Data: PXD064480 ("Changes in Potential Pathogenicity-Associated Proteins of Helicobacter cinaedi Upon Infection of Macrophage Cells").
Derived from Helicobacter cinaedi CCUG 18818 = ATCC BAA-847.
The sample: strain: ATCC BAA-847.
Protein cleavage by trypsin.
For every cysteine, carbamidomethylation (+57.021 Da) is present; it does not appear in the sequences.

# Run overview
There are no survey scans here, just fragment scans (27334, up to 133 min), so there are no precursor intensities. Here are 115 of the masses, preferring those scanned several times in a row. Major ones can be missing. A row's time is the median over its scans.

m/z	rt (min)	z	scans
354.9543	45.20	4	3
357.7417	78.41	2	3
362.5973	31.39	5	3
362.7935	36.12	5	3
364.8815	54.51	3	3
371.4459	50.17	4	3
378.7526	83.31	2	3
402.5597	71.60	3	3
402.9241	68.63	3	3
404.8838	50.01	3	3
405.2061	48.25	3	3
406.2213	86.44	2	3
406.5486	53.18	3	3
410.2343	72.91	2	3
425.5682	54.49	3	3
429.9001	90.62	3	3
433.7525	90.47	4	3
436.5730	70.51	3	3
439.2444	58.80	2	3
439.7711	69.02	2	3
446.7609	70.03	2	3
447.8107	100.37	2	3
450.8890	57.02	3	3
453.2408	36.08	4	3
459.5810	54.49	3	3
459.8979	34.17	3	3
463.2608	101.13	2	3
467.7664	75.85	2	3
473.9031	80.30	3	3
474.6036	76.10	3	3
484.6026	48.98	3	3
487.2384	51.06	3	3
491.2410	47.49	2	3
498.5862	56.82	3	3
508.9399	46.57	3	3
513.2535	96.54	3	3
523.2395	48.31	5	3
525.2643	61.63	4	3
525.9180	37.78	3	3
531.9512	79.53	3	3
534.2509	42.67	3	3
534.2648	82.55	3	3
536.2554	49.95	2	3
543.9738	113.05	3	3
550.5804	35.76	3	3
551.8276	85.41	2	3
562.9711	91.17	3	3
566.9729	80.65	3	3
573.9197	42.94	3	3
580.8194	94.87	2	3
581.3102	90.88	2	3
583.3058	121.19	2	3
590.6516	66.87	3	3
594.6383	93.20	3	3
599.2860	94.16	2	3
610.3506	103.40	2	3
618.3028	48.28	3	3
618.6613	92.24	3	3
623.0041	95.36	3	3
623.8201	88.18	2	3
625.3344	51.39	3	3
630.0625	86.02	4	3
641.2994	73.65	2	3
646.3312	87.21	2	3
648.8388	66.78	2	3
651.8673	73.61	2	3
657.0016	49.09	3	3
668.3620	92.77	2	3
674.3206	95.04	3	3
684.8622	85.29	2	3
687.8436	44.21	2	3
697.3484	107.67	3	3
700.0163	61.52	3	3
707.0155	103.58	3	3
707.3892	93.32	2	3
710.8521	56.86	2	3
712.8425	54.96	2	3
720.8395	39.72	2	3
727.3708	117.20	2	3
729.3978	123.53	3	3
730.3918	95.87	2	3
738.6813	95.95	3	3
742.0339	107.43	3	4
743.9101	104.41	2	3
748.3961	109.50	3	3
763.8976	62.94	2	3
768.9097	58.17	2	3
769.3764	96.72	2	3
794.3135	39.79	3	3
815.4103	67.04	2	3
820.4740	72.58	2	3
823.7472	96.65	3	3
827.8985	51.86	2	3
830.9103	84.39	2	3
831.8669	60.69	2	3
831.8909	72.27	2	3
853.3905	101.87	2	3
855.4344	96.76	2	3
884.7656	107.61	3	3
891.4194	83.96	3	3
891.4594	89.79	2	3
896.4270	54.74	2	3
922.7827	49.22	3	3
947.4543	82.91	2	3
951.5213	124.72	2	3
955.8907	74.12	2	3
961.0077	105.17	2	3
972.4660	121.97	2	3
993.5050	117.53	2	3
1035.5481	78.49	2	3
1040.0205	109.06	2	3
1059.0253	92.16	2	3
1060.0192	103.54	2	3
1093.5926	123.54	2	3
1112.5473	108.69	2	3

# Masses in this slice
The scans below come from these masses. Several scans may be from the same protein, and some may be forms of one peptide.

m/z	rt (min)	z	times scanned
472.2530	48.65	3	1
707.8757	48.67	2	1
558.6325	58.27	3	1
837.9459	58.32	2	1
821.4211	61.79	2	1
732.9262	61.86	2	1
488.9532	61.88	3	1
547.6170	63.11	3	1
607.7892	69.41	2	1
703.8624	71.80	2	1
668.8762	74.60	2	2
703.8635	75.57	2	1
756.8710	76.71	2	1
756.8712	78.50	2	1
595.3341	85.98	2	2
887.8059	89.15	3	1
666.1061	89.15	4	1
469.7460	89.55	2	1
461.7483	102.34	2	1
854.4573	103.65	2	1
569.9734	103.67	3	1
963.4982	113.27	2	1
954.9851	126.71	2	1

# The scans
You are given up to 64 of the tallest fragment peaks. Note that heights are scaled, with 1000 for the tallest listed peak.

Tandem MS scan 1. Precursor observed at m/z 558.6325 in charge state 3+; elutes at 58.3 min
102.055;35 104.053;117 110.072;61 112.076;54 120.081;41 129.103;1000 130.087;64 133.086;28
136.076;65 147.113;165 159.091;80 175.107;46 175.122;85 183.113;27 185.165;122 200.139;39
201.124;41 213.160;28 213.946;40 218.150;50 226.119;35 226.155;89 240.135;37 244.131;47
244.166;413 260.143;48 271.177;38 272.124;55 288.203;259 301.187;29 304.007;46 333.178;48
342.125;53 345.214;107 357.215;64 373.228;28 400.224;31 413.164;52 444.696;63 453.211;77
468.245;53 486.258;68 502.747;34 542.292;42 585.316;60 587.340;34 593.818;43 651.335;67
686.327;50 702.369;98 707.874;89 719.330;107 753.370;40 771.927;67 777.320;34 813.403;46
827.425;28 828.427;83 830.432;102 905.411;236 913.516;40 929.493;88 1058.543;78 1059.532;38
Fragment assignments:
147.11 → y1 +K
244.17 → y2 +P
345.21 → y3 +T
587.34 → y5 +EI
702.37 → y6 +D
830.43 → y7 +Q
929.49 → y8 +V
1058.54 → y9 +E
593.82 → y10^2+ +K
651.34 → y11^2+ +D
707.87 → y12^2+ +L
771.93 → y13^2+ +K
260.14 → b2 +MK
373.23 → b3 +L
129.10 → y1-H2O
130.09 → y1-NH3
226.16 → y2-H2O
813.40 → y7-NH3
827.43 → b7-NH3
357.22 → int(KLD)
486.26 → int(LDKE)
102.06 → imm E
104.05 → imm M
Top candidate: MKLDKEVQDEITPK - firm, 99%

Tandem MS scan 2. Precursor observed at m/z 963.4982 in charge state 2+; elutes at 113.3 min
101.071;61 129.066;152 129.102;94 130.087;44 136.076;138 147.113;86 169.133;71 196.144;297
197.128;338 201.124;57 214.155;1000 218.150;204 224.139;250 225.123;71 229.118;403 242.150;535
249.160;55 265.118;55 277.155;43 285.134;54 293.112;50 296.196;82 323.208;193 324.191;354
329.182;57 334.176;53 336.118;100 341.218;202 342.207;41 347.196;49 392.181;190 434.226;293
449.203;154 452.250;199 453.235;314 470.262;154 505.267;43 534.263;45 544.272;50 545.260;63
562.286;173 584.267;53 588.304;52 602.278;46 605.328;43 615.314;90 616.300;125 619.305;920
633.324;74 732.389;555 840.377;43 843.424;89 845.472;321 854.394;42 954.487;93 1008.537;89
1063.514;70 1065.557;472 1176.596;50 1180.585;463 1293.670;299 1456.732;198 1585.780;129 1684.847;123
Fragment assignments:
147.11 → y1 +K
218.15 → y2 +A
347.20 → y3 +E
434.23 → y4 +S
562.29 → y5 +Q
619.31 → y6 +G
732.39 → y7 +I
845.47 → y8 +I
1008.54 → y9 +Y
1065.56 → y10 +G
1180.59 → y11 +D
1293.67 → y12 +L
1456.73 → y13 +Y
1585.78 → y14 +E
1684.85 → y15 +V
242.15 → b2 +QI
341.22 → b3 +V
470.26 → b4 +E
633.32 → b5 +Y
129.10 → y1-H2O
130.09 → y1-NH3
201.12 → y2-NH3
329.18 → y3-H2O
544.27 → y5-H2O
545.26 → y5-NH3
602.28 → y6-NH3
224.14 → b2-H2O
225.12 → b2-NH3
323.21 → b3-H2O
324.19 → b3-NH3
452.25 → b4-H2O
453.24 → b4-NH3
615.31 → b5-H2O
616.30 → b5-NH3
843.42 → b7-H2O
1063.51 → b9-H2O
1176.60 → b10-H2O
101.07 → a1
214.16 → a2
605.33 → a5
954.49 → prec-H2O^2+
229.12 → int(VE)
249.16 → int(YL-CO)
265.12 → int(EY-CO)
277.16 → int(YL)
293.11 → int(EY)
334.18 → int(GYI)
336.12 → int(DGY)
392.18 → int(VEY)
449.20 → int(YLDG)
505.27 → int(IVEY)
136.08 → imm Y
Top candidate: QIVEYLDGYIIGQSEAK - firm, 99%

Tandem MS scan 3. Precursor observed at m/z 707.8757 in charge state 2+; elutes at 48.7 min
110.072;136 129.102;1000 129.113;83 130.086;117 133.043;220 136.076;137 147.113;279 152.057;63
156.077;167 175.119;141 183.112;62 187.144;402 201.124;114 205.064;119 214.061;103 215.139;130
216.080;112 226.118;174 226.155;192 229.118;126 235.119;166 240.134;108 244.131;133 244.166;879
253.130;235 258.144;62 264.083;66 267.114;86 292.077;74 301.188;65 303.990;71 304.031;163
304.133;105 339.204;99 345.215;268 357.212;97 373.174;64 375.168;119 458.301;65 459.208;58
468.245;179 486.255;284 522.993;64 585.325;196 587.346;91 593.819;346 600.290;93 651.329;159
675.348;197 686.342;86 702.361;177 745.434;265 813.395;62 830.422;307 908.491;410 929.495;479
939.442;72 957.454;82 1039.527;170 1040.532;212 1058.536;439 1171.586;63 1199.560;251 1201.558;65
Relative to scan 1, the neutral mass is about 259.14 Da lighter. Recurring here: scan 1's y3, y5, y6, y7, y8, y9, y10^2+ and y11^2+.
Fragment assignments:
147.11 → y1 +K
244.17 → y2 +P
345.22 → y3 +T
458.30 → y4 +I
587.35 → y5 +E
702.36 → y6 +D
830.42 → y7 +Q
929.50 → y8 +V
1058.54 → y9 +E
593.82 → y10^2+ +K
651.33 → y11^2+ +D
229.12 → b2 +LD
357.21 → b3 +K
486.26 → b4 +E
585.33 → b5 +V
957.45 → b8 +QDE
1171.59 → b10 +IT
129.10 → y1-H2O
130.09 → y1-NH3
226.16 → y2-H2O
813.40 → y7-NH3
1040.53 → y9-H2O
339.20 → b3-H2O
468.25 → b4-H2O
939.44 → b8-H2O
201.12 → a2
240.13 → int(KE-H2O)
244.13 → int(DK)
258.14 → int(KE)
373.17 → int(DKE)
459.21 → int(DEIT)
Top candidate: LDKEVQDEITPK - firm, 99%
Looks chimeric with: TICMYGGQSIKR/2 at m/z 707.35, with y1 175.12, b2 215.14, b3 375.17, y7 745.43, y8 908.49, y10 1199.56

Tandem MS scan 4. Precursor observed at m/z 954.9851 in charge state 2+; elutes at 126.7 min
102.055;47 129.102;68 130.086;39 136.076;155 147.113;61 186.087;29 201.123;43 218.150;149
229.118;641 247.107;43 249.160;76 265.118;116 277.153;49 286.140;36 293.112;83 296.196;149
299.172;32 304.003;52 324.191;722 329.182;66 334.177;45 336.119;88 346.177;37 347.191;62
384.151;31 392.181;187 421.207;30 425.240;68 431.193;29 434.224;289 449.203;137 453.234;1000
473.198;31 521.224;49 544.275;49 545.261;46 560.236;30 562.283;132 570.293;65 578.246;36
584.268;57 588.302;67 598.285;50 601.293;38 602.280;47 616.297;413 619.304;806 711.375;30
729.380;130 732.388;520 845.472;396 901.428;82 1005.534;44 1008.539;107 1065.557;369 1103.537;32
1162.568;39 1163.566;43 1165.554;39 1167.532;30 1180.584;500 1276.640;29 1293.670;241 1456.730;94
Against scan 2, the neutral mass is about 17.03 Da lighter. Recurring here: that scan's y6, y7, y8, y9, y10, y11, y12 and y13. Shifted by that mass: scan 2's b3 to 324.19, b4 to 453.23, b5 to 616.30.
Fragment assignments:
147.11 → y1 +K
218.15 → y2 +A
347.19 → y3 +E
434.22 → y4 +S
562.28 → y5 +Q
619.30 → y6 +G
732.39 → y7 +I
845.47 → y8 +I
1008.54 → y9 +Y
1065.56 → y10 +G
1180.58 → y11 +D
1293.67 → y12 +L
1456.73 → y13 +Y
324.19 → b3 +(-17.03)-QIV
453.23 → b4 +E
616.30 → b5 +Y
729.38 → b6 +L
901.43 → b8 +DG
129.10 → y1-H2O
130.09 → y1-NH3
201.12 → y2-NH3
329.18 → y3-H2O
544.28 → y5-H2O
545.26 → y5-NH3
601.29 → y6-H2O
602.28 → y6-NH3
1162.57 → y11-H2O
1163.57 → y11-NH3
1276.64 → y12-NH3
598.29 → b5-H2O
711.38 → b6-H2O
296.20 → a3
425.24 → a4
588.30 → a5
186.09 → int(GQ)
229.12 → int(VE)
249.16 → int(YL-CO)
265.12 → int(EY-CO)
277.15 → int(YL)
286.14 → int(LDG)
293.11 → int(EY)
299.17 → int(IGQ)
334.18 → int(GYI)
336.12 → int(DGY)
392.18 → int(VEY)
449.20 → int(YLDG)
521.22 → int(EYLD)
102.06 → imm E
136.08 → imm Y
Top candidate: (-17.03)-QIVEYLDGYIIGQSEAK - firm, 99%

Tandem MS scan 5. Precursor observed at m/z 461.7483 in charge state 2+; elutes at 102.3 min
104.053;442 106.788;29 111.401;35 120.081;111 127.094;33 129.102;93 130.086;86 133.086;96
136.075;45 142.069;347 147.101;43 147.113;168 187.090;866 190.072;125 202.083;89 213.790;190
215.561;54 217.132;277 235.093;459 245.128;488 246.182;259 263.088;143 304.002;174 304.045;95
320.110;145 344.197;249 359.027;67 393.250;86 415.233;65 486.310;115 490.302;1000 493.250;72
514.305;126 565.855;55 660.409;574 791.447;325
Fragment assignments:
147.11 → y1 +K
246.18 → y2 +V
393.25 → y3 +F
490.30 → y4 +P
660.41 → y6 +GL
791.45 → y7 +M
263.09 → b2 +MM
320.11 → b3 +G
129.10 → y1-H2O
130.09 → y1-NH3
235.09 → a2
217.13 → int(PF-CO)
245.13 → int(PF)
344.20 → int(PFV)
415.23 → int(GLPF)
104.05 → imm M
120.08 → imm F
Top candidate: MMGLPFVK - firm, 99%

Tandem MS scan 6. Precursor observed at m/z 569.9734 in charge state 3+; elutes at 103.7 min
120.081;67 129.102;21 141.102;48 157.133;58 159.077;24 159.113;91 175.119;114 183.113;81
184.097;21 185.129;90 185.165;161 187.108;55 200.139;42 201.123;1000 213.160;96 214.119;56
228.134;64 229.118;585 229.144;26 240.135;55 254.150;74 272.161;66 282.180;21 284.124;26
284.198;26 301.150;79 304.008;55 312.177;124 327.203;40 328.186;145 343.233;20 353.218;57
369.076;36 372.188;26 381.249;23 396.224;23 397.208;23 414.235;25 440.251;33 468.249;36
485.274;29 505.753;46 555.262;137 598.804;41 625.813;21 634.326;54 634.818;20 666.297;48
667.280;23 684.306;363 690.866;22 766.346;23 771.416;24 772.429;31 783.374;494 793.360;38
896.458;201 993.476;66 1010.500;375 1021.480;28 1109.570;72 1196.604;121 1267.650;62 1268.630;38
Fragment assignments:
175.12 → y1 +R
312.18 → y2 +H
555.26 → y4 +NE
684.31 → y5 +E
783.37 → y6 +V
896.46 → y7 +L
1010.50 → y8 +N
505.75 → y8^2+
1109.57 → y9 +V
1196.60 → y10 +S
598.80 → y10^2+
634.33 → y11^2+ +A
690.87 → y12^2+ +L
229.12 → b2 +DL
328.19 → b3 +V
666.30 → y5-H2O
667.28 → y5-NH3
766.35 → y6-NH3
993.48 → y8-NH3
625.81 → y11-NH3^2+
201.12 → a2
157.13 → int(LA-CO)
159.08 → int(AS)
159.11 → int(SV-CO)
185.13 → int(LA)
185.17 → int(LV-CO)
187.11 → int(SV)
200.14 → int(NL-CO)
213.16 → int(LV)
214.12 → int(VN)
228.13 → int(NL)
254.15 → int(LAS-H2O)
272.16 → int(LAS)
284.20 → int(VLA)
301.15 → int(SVN)
327.20 → int(VNL)
372.19 → int(ASVN)
414.24 → int(SVNL)
Top candidate: DLVLASVNLVENEHR - firm, 99%

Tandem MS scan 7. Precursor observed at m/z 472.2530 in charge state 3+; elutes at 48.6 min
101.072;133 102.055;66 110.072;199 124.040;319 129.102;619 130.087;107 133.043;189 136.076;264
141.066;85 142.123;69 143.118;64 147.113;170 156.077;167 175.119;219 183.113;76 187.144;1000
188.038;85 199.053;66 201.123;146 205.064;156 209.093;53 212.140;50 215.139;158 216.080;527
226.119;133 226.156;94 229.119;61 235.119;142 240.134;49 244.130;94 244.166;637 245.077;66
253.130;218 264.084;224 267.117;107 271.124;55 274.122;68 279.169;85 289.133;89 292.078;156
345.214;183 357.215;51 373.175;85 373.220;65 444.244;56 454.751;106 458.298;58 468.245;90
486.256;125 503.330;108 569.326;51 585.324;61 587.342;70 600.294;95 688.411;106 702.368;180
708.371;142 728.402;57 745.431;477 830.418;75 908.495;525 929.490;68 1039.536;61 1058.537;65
The same neutral mass as scan 3, in a different charge state and at about the same time. The peaks in common include scan 3's y1, y2, y3, y4, y5, y6, y8 and y9.
Fragment assignments:
147.11 → y1 +K
244.17 → y2 +P
345.21 → y3 +T
458.30 → y4 +I
587.34 → y5 +E
702.37 → y6 +D
929.49 → y8 +VQ
1058.54 → y9 +E
229.12 → b2 +LD
357.22 → b3 +K
486.26 → b4 +E
585.32 → b5 +V
129.10 → y1-H2O
130.09 → y1-NH3
226.16 → y2-H2O
569.33 → y5-H2O
468.25 → b4-H2O
235.12 → b4-NH3^2+
201.12 → a2
373.18 → int(DKE)
101.07 → imm Q
102.06 → imm E
Top candidate: LDKEVQDEITPK - firm, 99%
Looks chimeric with: TICMYGGQSIKR/3 at m/z 471.90, with y1 175.12, b2 215.14, y4 503.33, y6 688.41, y7 745.43, y8 908.50, y9 1039.54

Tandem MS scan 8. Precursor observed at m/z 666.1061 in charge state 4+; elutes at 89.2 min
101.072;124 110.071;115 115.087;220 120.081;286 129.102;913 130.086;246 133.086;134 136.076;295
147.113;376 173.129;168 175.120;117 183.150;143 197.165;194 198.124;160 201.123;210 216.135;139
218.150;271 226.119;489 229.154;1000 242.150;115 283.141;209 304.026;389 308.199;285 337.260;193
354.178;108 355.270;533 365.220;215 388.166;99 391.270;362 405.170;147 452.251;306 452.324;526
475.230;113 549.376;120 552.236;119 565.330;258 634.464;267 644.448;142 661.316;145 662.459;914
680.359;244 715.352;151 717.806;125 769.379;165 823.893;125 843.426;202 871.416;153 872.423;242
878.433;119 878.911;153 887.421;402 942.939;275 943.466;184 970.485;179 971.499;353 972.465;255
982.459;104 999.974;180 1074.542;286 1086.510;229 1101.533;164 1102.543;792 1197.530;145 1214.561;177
Fragment assignments:
147.11 → y1 +K
218.15 → y2 +A
365.22 → y3 +F
452.25 → y4 +S
565.33 → y5 +I
680.36 → y6 +D
843.43 → y7 +Y
972.47 → y8 +E
1086.51 → y9 +N
1214.56 → y10 +Q
715.35 → y12^2+ +SK
887.42 → y16^2+
999.97 → y18^2+ +PQ
769.38 → y21^3+ +PPL
355.27 → b3 +KLL
452.32 → b4 +P
549.38 → b5 +P
662.46 → b6 +L
129.10 → y1-H2O
130.09 → y1-NH3
201.12 → y2-NH3
878.91 → y16-NH3^2+
942.94 → y17-NH3^2+
337.26 → b3-H2O
644.45 → b6-H2O
634.46 → a6
198.12 → int(PQ-CO)
216.14 → int(SK)
226.12 → int(PQ)
283.14 → int(PQG)
308.20 → int(LPP)
354.18 → int(PQGA)
101.07 → imm Q
120.08 → imm F
136.08 → imm Y
Top candidate: KLLPPLPQGASESKQNEYDISFAK selected as M+1 - firm, 99%

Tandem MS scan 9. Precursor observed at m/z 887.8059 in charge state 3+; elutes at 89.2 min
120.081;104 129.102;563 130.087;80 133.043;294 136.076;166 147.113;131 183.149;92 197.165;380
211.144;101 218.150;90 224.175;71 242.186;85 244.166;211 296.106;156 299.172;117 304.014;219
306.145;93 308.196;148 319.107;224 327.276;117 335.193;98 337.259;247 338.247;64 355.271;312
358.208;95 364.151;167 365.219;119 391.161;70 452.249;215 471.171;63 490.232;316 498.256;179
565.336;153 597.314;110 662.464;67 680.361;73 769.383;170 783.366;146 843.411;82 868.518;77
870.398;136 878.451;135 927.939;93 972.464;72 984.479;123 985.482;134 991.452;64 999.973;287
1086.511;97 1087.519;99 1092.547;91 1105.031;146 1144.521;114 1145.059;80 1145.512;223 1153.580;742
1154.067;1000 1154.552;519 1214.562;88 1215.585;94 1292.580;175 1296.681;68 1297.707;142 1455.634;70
Fragment assignments:
147.11 → y1 +K
218.15 → y2 +A
365.22 → y3 +F
452.25 → y4 +S
565.34 → y5 +I
680.36 → y6 +D
972.46 → y8 +EY
1086.51 → y9 +N
1214.56 → y10 +Q
999.97 → y18^2+
1105.03 → y20^2+ +PL
1153.58 → y21^2+ +P
769.38 → y21^3+
242.19 → b2 +KL
355.27 → b3 +L
662.46 → b6 +PPL
129.10 → y1-H2O
130.09 → y1-NH3
991.45 → y18-NH3^2+
1145.06 → y21-NH3^2+
224.18 → b2-H2O
337.26 → b3-H2O
338.25 → b3-NH3
327.28 → a3
306.15 → int(SFA)
308.20 → int(LPP)
120.08 → imm F
136.08 → imm Y
1087.52 → y9 isotope
Top candidate: KLLPPLPQGASESKQNEYDISFAK selected as M+1 - firm, 99%

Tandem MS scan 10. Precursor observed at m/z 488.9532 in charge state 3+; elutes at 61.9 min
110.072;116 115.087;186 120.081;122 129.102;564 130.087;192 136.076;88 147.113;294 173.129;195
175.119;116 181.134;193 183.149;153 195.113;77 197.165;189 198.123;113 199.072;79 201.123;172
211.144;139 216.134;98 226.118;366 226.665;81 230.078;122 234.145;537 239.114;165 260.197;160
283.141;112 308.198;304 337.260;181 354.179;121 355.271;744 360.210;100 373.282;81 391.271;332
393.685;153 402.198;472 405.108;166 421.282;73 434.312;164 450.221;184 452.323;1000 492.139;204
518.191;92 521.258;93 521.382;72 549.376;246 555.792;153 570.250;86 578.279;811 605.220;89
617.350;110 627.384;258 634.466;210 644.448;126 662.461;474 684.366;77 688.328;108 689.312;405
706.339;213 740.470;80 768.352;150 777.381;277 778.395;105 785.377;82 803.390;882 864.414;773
Fragment assignments:
147.11 → y1 +K
234.15 → y2 +S
450.22 → y4 +SE
521.26 → y5 +A
578.28 → y6 +G
706.34 → y7 +Q
803.39 → y8 +P
402.20 → y8^2+
555.79 → y11^2+ +PPL
355.27 → b3 +KLL
452.32 → b4 +P
226.67 → b4^2+
549.38 → b5 +P
662.46 → b6 +L
129.10 → y1-H2O
130.09 → y1-NH3
216.13 → y2-H2O
688.33 → y7-H2O
689.31 → y7-NH3
785.38 → y8-H2O
393.69 → y8-NH3^2+
337.26 → b3-H2O
434.31 → b4-H2O
644.45 → b6-H2O
521.38 → a5
634.47 → a6
183.15 → int(LP-CO)
195.11 → int(PP)
198.12 → int(PQ-CO)
211.14 → int(LP)
226.12 → int(PQ)
283.14 → int(PQG)
308.20 → int(LPP)
354.18 → int(PQGA)
421.28 → int(LLPP)
570.25 → int(PQGASE)
Top candidate: KLLPPLPQGASESK - firm, 99%
Looks chimeric with: ISCEDILK/2 at m/z 489.25, with b2 201.12, y2 260.20, y3 373.28, b5 605.22, y5 617.35, y6 777.38, y7 864.41

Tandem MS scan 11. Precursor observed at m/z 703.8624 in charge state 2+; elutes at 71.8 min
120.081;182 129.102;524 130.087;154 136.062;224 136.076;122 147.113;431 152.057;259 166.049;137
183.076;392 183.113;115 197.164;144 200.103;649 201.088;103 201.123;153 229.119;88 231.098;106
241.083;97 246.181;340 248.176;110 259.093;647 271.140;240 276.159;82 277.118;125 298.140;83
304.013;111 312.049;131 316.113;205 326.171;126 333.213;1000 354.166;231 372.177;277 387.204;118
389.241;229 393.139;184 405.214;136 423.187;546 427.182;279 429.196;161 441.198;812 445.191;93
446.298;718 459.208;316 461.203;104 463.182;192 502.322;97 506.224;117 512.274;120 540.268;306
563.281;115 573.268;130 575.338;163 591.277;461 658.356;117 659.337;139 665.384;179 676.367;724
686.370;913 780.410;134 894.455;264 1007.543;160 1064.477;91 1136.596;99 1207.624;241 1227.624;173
Fragment assignments:
147.11 → y1 +K
276.16 → y2 +E
389.24 → y3 +I
502.32 → y4 +I
665.38 → y5 +Y
780.41 → y6 +D
894.46 → y7 +N
1007.54 → y8 +I
1136.60 → y9 +E
1207.62 → y10 +A
200.10 → b2 +AQ
271.14 → b3 +A
129.10 → y1-H2O
130.09 → y1-NH3
659.34 → y11-H2O^2+
183.08 → b2-NH3
393.14 → int(NDY)
506.22 → int(INDY)
136.08 → imm Y
Top candidate: AQAEINDYIIEK - firm, 99%

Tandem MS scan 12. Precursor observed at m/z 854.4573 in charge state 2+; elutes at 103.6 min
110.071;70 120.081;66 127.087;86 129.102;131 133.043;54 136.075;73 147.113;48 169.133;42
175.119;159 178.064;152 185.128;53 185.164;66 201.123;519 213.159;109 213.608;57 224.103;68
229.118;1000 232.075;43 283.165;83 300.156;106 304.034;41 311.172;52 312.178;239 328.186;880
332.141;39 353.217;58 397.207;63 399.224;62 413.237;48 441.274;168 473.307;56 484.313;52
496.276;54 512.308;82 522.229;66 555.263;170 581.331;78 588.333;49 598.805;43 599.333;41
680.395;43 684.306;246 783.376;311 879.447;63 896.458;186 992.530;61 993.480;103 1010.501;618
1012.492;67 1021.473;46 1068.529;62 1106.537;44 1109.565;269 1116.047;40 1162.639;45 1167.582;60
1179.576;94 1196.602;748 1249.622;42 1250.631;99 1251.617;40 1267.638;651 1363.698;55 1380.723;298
Same neutral mass as scan 6, at another charge and at about the same time. Recurring here: scan 6's y4, y5, y6, y7, y8, y9, y10 and y10^2+.
Fragment assignments:
175.12 → y1 +R
312.18 → y2 +H
555.26 → y4 +NE
684.31 → y5 +E
783.38 → y6 +V
896.46 → y7 +L
1010.50 → y8 +N
1109.57 → y9 +V
1196.60 → y10 +S
598.81 → y10^2+
1267.64 → y11 +A
1380.72 → y12 +L
229.12 → b2 +DL
328.19 → b3 +V
441.27 → b4 +L
512.31 → b5 +A
599.33 → b6 +S
993.48 → y8-NH3
1179.58 → y10-NH3
1249.62 → y11-H2O
1363.70 → y12-NH3
581.33 → b6-H2O
680.40 → b7-H2O
201.12 → a2
484.31 → a5
185.13 → int(LA)
185.16 → int(LV-CO)
213.16 → int(LV)
110.07 → imm H
Top candidate: DLVLASVNLVENEHR - firm, 99%

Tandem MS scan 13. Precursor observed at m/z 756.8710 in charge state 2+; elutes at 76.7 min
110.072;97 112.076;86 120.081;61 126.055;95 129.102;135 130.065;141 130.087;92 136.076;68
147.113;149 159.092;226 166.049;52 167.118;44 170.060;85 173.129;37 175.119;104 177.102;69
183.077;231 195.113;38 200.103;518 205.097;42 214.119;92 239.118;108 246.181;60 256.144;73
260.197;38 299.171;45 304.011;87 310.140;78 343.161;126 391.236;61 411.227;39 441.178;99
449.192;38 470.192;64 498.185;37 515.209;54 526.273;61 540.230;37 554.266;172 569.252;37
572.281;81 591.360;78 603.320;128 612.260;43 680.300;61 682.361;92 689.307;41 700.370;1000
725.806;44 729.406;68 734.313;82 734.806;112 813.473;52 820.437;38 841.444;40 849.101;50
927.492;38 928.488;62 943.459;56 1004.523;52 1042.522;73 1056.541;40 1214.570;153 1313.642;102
Fragment assignments:
147.11 → y1 +K
260.20 → y2 +I
391.24 → y3 +M
603.32 → y5 +PD
700.37 → y6 +P
927.49 → y8 +NL
1042.52 → y9 +D
1214.57 → y11 +GD
1313.64 → y12 +V
200.10 → b2 +AQ
299.17 → b3 +V
129.10 → y1-H2O
130.09 → y1-NH3
682.36 → y6-H2O
183.08 → b2-NH3
167.12 → int(PP-CO)
195.11 → int(PP)
310.14 → int(PPD)
343.16 → int(DNL)
441.18 → int(PPDM)
554.27 → int(PPDMI)
Top candidate: AQVGDDNLPPDMIK - firm, 99%

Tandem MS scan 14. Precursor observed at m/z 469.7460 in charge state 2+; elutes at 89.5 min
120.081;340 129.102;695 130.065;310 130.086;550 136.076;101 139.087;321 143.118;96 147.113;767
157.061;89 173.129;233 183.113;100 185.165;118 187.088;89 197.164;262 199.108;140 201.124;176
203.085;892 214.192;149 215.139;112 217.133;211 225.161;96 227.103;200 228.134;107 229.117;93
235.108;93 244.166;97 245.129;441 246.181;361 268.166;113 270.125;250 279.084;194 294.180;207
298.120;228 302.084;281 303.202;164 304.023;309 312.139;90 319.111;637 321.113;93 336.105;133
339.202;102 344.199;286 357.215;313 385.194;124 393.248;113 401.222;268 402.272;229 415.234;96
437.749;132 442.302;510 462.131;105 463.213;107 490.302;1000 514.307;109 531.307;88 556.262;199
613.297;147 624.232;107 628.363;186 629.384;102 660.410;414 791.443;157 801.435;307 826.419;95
Compared with scan 5, this peptide measures about 16.00 Da heavier. The peaks in common include scan 5's y1, y2, y3, y4, y6 and y7. Shifted by that mass: that scan's b2 to 279.08, b3 to 336.11.
Fragment assignments:
147.11 → y1 +K
246.18 → y2 +V
393.25 → y3 +F
490.30 → y4 +P
660.41 → y6 +GL
791.44 → y7 +M
279.08 → b2 +M(+15.99)M
336.11 → b3 +G
129.10 → y1-H2O
130.09 → y1-NH3
385.19 → b4-CH4SO
437.75 → prec-CH4SO^2+
268.17 → int(GLP)
344.20 → int(PFV)
415.23 → int(GLPF)
120.08 → imm F
Top candidate: M(+15.99)MGLPFVK - good, 95%

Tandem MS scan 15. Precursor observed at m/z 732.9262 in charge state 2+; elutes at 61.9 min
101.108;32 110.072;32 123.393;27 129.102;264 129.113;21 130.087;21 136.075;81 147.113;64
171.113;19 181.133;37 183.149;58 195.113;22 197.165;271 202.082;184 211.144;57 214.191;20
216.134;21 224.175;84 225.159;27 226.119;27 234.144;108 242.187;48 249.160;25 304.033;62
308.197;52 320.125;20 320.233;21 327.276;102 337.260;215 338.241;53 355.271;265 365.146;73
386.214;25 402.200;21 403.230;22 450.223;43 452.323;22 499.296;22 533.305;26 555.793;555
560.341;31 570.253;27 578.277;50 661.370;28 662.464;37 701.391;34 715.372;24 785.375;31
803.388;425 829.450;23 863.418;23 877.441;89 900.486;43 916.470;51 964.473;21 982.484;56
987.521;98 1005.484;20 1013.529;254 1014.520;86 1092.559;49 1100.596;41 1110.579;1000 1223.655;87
Same neutral mass as scan 10, in a different charge state and at about the same time. Recurring here: scan 10's b6, y1, y2, y4, y6, y8, y8^2+ and y11^2+.
Fragment assignments:
147.11 → y1 +K
234.14 → y2 +S
450.22 → y4 +SE
578.28 → y6 +GA
803.39 → y8 +PQ
402.20 → y8^2+
916.47 → y9 +L
1013.53 → y10 +P
1110.58 → y11 +P
555.79 → y11^2+
1223.66 → y12 +L
242.19 → b2 +KL
355.27 → b3 +L
452.32 → b4 +P
662.46 → b6 +PL
129.10 → y1-H2O
130.09 → y1-NH3
216.13 → y2-H2O
785.38 → y8-H2O
1092.56 → y11-H2O
224.18 → b2-H2O
225.16 → b2-NH3
337.26 → b3-H2O
338.24 → b3-NH3
101.11 → a1
214.19 → a2
327.28 → a3
183.15 → int(LP-CO)
195.11 → int(PP)
211.14 → int(LP)
226.12 → int(PQ)
308.20 → int(LPP)
533.31 → int(PPLPQ)
570.25 → int(PQGASE)
Top candidate: KLLPPLPQGASESK - firm, 99%
Looks chimeric with: SNYLSAQANLANAK/2 at m/z 732.88, with b2 202.08, b3 365.15, y4 403.23, y7 701.39, y8 829.45, y9 900.49, y10 987.52

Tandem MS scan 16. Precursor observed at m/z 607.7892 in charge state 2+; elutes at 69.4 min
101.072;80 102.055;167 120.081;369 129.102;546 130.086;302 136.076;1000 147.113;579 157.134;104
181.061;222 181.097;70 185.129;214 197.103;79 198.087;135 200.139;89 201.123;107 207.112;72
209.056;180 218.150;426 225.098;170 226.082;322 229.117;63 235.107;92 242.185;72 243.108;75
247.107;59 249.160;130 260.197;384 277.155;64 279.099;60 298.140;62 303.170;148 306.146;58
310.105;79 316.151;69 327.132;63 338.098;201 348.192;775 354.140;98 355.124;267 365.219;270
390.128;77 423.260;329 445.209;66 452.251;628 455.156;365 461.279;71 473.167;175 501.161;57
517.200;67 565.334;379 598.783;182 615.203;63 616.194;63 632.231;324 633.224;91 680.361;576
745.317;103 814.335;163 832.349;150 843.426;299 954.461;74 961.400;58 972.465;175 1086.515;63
Fragment assignments:
147.11 → y1 +K
218.15 → y2 +A
365.22 → y3 +F
452.25 → y4 +S
565.33 → y5 +I
680.36 → y6 +D
843.43 → y7 +Y
972.47 → y8 +E
1086.52 → y9 +N
243.11 → b2 +QN
129.10 → y1-H2O
130.09 → y1-NH3
200.14 → y2-H2O
201.12 → y2-NH3
348.19 → y3-NH3
954.46 → y8-H2O
225.10 → b2-H2O
226.08 → b2-NH3
354.14 → b3-H2O
355.12 → b3-NH3
517.20 → b4-H2O
632.23 → b5-H2O
745.32 → b6-H2O
832.35 → b7-H2O
101.07 → a1
598.78 → prec-H2O^2+
207.11 → int(SF-CO)
229.12 → int(DI)
235.11 → int(SF)
279.10 → int(YD)
298.14 → int(DIS-H2O)
306.15 → int(SFA)
316.15 → int(DIS)
102.06 → imm E
120.08 → imm F
136.08 → imm Y
Top candidate: QNEYDISFAK - firm, 99%

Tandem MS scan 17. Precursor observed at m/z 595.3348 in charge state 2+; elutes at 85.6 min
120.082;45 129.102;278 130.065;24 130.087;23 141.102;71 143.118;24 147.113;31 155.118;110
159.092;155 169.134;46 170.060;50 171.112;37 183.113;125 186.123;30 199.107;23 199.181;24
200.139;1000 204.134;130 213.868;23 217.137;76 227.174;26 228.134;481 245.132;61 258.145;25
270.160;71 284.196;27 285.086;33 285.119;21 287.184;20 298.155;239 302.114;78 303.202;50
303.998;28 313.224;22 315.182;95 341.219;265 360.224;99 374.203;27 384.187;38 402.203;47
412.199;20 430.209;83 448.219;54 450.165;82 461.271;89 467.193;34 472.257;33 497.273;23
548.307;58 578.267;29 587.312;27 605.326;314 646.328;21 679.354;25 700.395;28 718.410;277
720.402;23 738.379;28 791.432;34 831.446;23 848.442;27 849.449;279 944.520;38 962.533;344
Fragment assignments:
147.11 → y1 +K
204.13 → y2 +G
303.20 → y3 +V
360.22 → y4 +G
461.27 → y5 +T
548.31 → y6 +S
605.33 → y7 +G
718.41 → y8 +I
849.45 → y9 +M
962.53 → y10 +L
228.13 → b2 +NI
341.22 → b3 +L
472.26 → b4 +M
129.10 → y1-H2O
130.09 → y1-NH3
186.12 → y2-H2O
587.31 → y7-H2O
700.40 → y8-H2O
831.45 → y9-H2O
944.52 → y10-H2O
200.14 → a2
313.22 → a3
143.12 → int(IG-CO)
171.11 → int(IG)
199.18 → int(IL-CO)
217.14 → int(LM-CO)
227.17 → int(IL)
245.13 → int(LM)
258.15 → int(IGS)
Top candidate: NILMIGSTGVGK - firm, 99%

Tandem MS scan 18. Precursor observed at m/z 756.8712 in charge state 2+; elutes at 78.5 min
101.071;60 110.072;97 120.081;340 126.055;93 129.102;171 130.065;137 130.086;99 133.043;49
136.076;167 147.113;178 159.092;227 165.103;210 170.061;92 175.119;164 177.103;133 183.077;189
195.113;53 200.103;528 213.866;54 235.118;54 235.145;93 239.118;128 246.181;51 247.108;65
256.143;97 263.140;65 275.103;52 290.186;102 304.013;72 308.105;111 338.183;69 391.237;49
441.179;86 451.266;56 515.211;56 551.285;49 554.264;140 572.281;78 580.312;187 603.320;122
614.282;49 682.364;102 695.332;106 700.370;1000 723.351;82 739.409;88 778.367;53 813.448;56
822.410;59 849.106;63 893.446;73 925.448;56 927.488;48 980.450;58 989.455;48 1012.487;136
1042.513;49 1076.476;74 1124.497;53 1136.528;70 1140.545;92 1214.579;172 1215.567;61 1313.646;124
The same precursor as scan 13, but 2 min later. Recurring here: that scan's y1, y3, y5, y6, y8, y9, y11 and y12.
Fragment assignments:
147.11 → y1 +K
391.24 → y3 +MI
603.32 → y5 +PD
700.37 → y6 +P
813.45 → y7 +L
927.49 → y8 +N
1042.51 → y9 +D
1214.58 → y11 +GD
1313.65 → y12 +V
200.10 → b2 +AQ
129.10 → y1-H2O
130.09 → y1-NH3
682.36 → y6-H2O
1140.55 → y10-NH3
183.08 → b2-NH3
338.18 → b4-H2O
989.46 → b10-H2O
441.18 → int(PPDM)
554.26 → int(PPDMI)
101.07 → imm Q
Top candidate: AQVGDDNLPPDMIK - firm, 99%

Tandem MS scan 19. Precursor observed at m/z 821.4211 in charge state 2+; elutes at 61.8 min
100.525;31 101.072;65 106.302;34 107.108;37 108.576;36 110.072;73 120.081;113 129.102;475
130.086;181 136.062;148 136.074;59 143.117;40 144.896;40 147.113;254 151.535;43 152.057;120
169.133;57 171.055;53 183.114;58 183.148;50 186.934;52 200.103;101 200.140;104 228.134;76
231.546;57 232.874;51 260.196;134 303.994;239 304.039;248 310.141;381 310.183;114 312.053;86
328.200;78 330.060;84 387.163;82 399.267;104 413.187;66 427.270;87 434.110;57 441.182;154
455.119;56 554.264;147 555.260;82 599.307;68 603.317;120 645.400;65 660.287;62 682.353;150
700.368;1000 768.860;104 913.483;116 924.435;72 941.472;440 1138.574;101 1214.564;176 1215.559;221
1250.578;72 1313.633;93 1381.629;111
Fragment assignments:
147.11 → y1 +K
260.20 → y2 +I
603.32 → y5 +PDM
700.37 → y6 +P
1214.56 → y11
1313.63 → y12 +V
200.14 → b2 +KA
328.20 → b3 +Q
427.27 → b4 +V
599.31 → b6 +GD
941.47 → b9 +DNL
1250.58 → b12 +PPD
1381.63 → b13 +M
129.10 → y1-H2O
130.09 → y1-NH3
682.35 → y6-H2O
183.11 → b2-NH3
310.18 → b3-H2O
924.44 → b9-NH3
399.27 → a4
200.10 → int(AQ)
228.13 → int(QV)
310.14 → int(PPD)
441.18 → int(PPDM)
554.26 → int(PPDMI)
101.07 → imm Q
1215.56 → y11 isotope
Top candidate: KAQVGDDNLPPDMIK selected as M+1 - firm, 99%

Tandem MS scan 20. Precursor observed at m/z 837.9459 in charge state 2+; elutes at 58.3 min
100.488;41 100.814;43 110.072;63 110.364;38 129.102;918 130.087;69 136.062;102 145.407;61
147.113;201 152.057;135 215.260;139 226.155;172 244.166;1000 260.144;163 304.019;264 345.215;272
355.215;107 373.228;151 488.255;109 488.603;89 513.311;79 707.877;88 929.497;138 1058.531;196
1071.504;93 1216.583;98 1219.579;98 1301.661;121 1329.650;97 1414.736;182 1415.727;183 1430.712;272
Fragment assignments:
147.11 → y1 +K
244.17 → y2 +P
345.22 → y3 +T
929.50 → y8
1058.53 → y9 +E
1301.66 → y11 +DK
1414.74 → y12 +L
707.88 → y12^2+
260.14 → b2 +MK
373.23 → b3 +L
488.26 → b4 +D
1216.58 → b10
1430.71 → b12 +IT
129.10 → y1-H2O
130.09 → y1-NH3
226.16 → y2-H2O
355.22 → b3-H2O
Top candidate: MKLDKEVQDEITPK selected as M+1 - firm, 99%

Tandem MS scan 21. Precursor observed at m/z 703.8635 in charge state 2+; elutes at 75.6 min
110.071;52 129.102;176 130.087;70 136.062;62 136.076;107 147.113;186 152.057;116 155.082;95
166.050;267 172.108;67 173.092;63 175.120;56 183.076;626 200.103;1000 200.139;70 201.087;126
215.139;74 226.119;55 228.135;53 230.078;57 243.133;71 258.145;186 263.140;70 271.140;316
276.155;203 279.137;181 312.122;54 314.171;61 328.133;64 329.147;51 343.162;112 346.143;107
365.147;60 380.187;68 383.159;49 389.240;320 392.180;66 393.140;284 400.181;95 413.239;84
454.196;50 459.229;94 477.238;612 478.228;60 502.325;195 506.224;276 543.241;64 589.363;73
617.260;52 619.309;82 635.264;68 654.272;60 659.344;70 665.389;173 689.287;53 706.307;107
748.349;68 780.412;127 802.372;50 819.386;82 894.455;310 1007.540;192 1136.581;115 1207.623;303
Same precursor as scan 11, but 4 min later. Recurring here: scan 11's y3, y4, y5, y6, y7, y8, y9 and y10.
Fragment assignments:
147.11 → y1 +K
276.16 → y2 +E
389.24 → y3 +I
502.33 → y4 +I
665.39 → y5 +Y
780.41 → y6 +D
894.46 → y7 +N
1007.54 → y8 +I
1136.58 → y9 +E
1207.62 → y10 +A
200.10 → b2 +AQ
271.14 → b3 +A
400.18 → b4 +E
129.10 → y1-H2O
130.09 → y1-NH3
258.15 → y2-H2O
659.34 → y11-H2O^2+
183.08 → b2-NH3
383.16 → b4-NH3
172.11 → a2
173.09 → int(AE-CO)
200.14 → int(IN-CO)
201.09 → int(AE)
215.14 → int(EI-CO)
228.14 → int(IN)
230.08 → int(ND)
243.13 → int(EI)
314.17 → int(AEI)
329.15 → int(QAE)
343.16 → int(IND)
392.18 → int(DYI)
393.14 → int(NDY)
506.22 → int(INDY)
136.08 → imm Y
Top candidate: AQAEINDYIIEK - firm, 99%

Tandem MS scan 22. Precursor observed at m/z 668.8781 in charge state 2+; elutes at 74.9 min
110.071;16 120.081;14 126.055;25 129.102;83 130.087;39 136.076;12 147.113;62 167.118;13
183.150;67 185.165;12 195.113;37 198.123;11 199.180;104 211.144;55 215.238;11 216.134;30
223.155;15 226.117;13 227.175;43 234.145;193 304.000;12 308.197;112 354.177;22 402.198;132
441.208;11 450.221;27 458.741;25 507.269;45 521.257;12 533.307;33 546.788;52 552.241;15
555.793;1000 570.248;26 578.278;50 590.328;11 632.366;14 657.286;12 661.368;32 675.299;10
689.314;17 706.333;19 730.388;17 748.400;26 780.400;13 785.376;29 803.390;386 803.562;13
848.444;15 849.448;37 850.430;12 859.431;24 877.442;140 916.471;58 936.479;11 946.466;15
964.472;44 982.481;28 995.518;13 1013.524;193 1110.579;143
Against scan 10, this peptide measures about 128.10 Da lighter. Recurring here: that scan's y2, y4, y5, y6, y7, y8, y8^2+ and y11^2+. Shifted by that mass: that scan's b3 to 227.18 (b2 here).
Fragment assignments:
147.11 → y1 +K
234.15 → y2 +S
450.22 → y4 +SE
521.26 → y5 +A
578.28 → y6 +G
706.33 → y7 +Q
803.39 → y8 +P
402.20 → y8^2+
916.47 → y9 +L
458.74 → y9^2+
1013.52 → y10 +P
507.27 → y10^2+
1110.58 → y11 +P
555.79 → y11^2+
227.18 → b2 +LL
129.10 → y1-H2O
130.09 → y1-NH3
216.13 → y2-H2O
689.31 → y7-NH3
785.38 → y8-H2O
995.52 → y10-H2O
546.79 → y11-H2O^2+
199.18 → a2
167.12 → int(PP-CO)
183.15 → int(LP-CO)
195.11 → int(PP)
198.12 → int(PQ-CO)
211.14 → int(LP)
226.12 → int(PQ)
308.20 → int(LPP)
354.18 → int(PQGA)
441.21 → int(PQGAS)
533.31 → int(PPLPQ)
570.25 → int(PQGASE)
590.33 → int(PPLPQG)
Top candidate: LLPPLPQGASESK - firm, 99%

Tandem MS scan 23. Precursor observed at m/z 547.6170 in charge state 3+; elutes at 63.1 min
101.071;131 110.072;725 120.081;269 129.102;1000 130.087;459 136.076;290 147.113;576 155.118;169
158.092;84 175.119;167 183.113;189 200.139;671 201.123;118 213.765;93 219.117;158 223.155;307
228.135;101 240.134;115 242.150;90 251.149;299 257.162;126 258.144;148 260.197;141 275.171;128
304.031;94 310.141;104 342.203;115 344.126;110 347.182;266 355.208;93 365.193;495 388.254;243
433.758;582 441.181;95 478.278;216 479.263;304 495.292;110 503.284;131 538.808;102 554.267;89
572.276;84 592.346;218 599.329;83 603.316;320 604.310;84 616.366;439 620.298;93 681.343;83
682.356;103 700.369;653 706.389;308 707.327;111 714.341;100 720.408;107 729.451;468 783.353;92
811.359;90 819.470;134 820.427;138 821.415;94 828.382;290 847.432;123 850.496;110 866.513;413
Against scan 18, the neutral mass is about 128.10 Da heavier. Shared peaks include that scan's y1, y5 and y6.
Fragment assignments:
147.11 → y1 +K
260.20 → y2 +I
603.32 → y5 +PDM
700.37 → y6 +P
200.14 → b2 +KA
714.34 → b7
828.38 → b8 +N
129.10 → y1-H2O
130.09 → y1-NH3
682.36 → y6-H2O
183.11 → b2-NH3
811.36 → b8-NH3
310.14 → int(PPD)
344.13 → int(PDM)
441.18 → int(PPDM)
554.27 → int(PPDMI)
101.07 → imm Q
Top candidate: KAQVGDDNLPPDMIK - firm, 99%
Looks chimeric with: NIHIIDLQK/2 at m/z 547.32, with b2 228.14, y2 275.17, b3 365.19, y3 388.25, b4 478.28, y4 503.28, y5 616.37, b6 706.39, y6 729.45, b7 819.47, y7 866.51

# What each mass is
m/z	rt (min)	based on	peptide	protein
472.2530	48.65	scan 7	LDKEVQDEITPK	hslU
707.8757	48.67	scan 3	LDKEVQDEITPK	hslU
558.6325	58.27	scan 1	MKLDKEVQDEITPK	hslU
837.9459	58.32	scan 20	MKLDKEVQDEITPK selected as M+1	hslU
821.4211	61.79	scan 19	KAQVGDDNLPPDMIK selected as M+1	hslU
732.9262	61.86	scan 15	KLLPPLPQGASESK	hslU
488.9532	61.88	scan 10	KLLPPLPQGASESK	hslU
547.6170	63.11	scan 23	KAQVGDDNLPPDMIK	hslU
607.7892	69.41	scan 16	QNEYDISFAK	hslU
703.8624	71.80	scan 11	AQAEINDYIIEK	hslU
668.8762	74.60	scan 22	LLPPLPQGASESK	hslU
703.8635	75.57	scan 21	AQAEINDYIIEK	hslU
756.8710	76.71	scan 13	AQVGDDNLPPDMIK	hslU
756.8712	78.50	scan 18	AQVGDDNLPPDMIK	hslU
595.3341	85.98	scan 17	NILMIGSTGVGK	hslU
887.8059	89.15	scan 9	KLLPPLPQGASESKQNEYDISFAK selected as M+1	hslU
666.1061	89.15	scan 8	KLLPPLPQGASESKQNEYDISFAK selected as M+1	hslU
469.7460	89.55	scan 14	M(+15.99)MGLPFVK	hslU
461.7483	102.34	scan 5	MMGLPFVK	hslU
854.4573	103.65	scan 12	DLVLASVNLVENEHR	hslU
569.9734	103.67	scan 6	DLVLASVNLVENEHR	hslU
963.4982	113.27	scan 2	QIVEYLDGYIIGQSEAK	hslU
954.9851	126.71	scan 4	(-17.03)-QIVEYLDGYIIGQSEAK	hslU

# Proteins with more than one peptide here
- Scans 1, 2, 3, 4, 5, 6, 7, 8, 9, 10, 11, 12, 13, 14, 15, 16, 17, 18, 19, 20, 21, 22 and 23: 13 peptides of ATP-dependent protease ATP-binding subunit (hslU, A0AAI8QFP7). These scans cover residues 9-25, 39-64, 74-81, 103-117, 120-131, 135-158 and 180-194 of its 442 residues.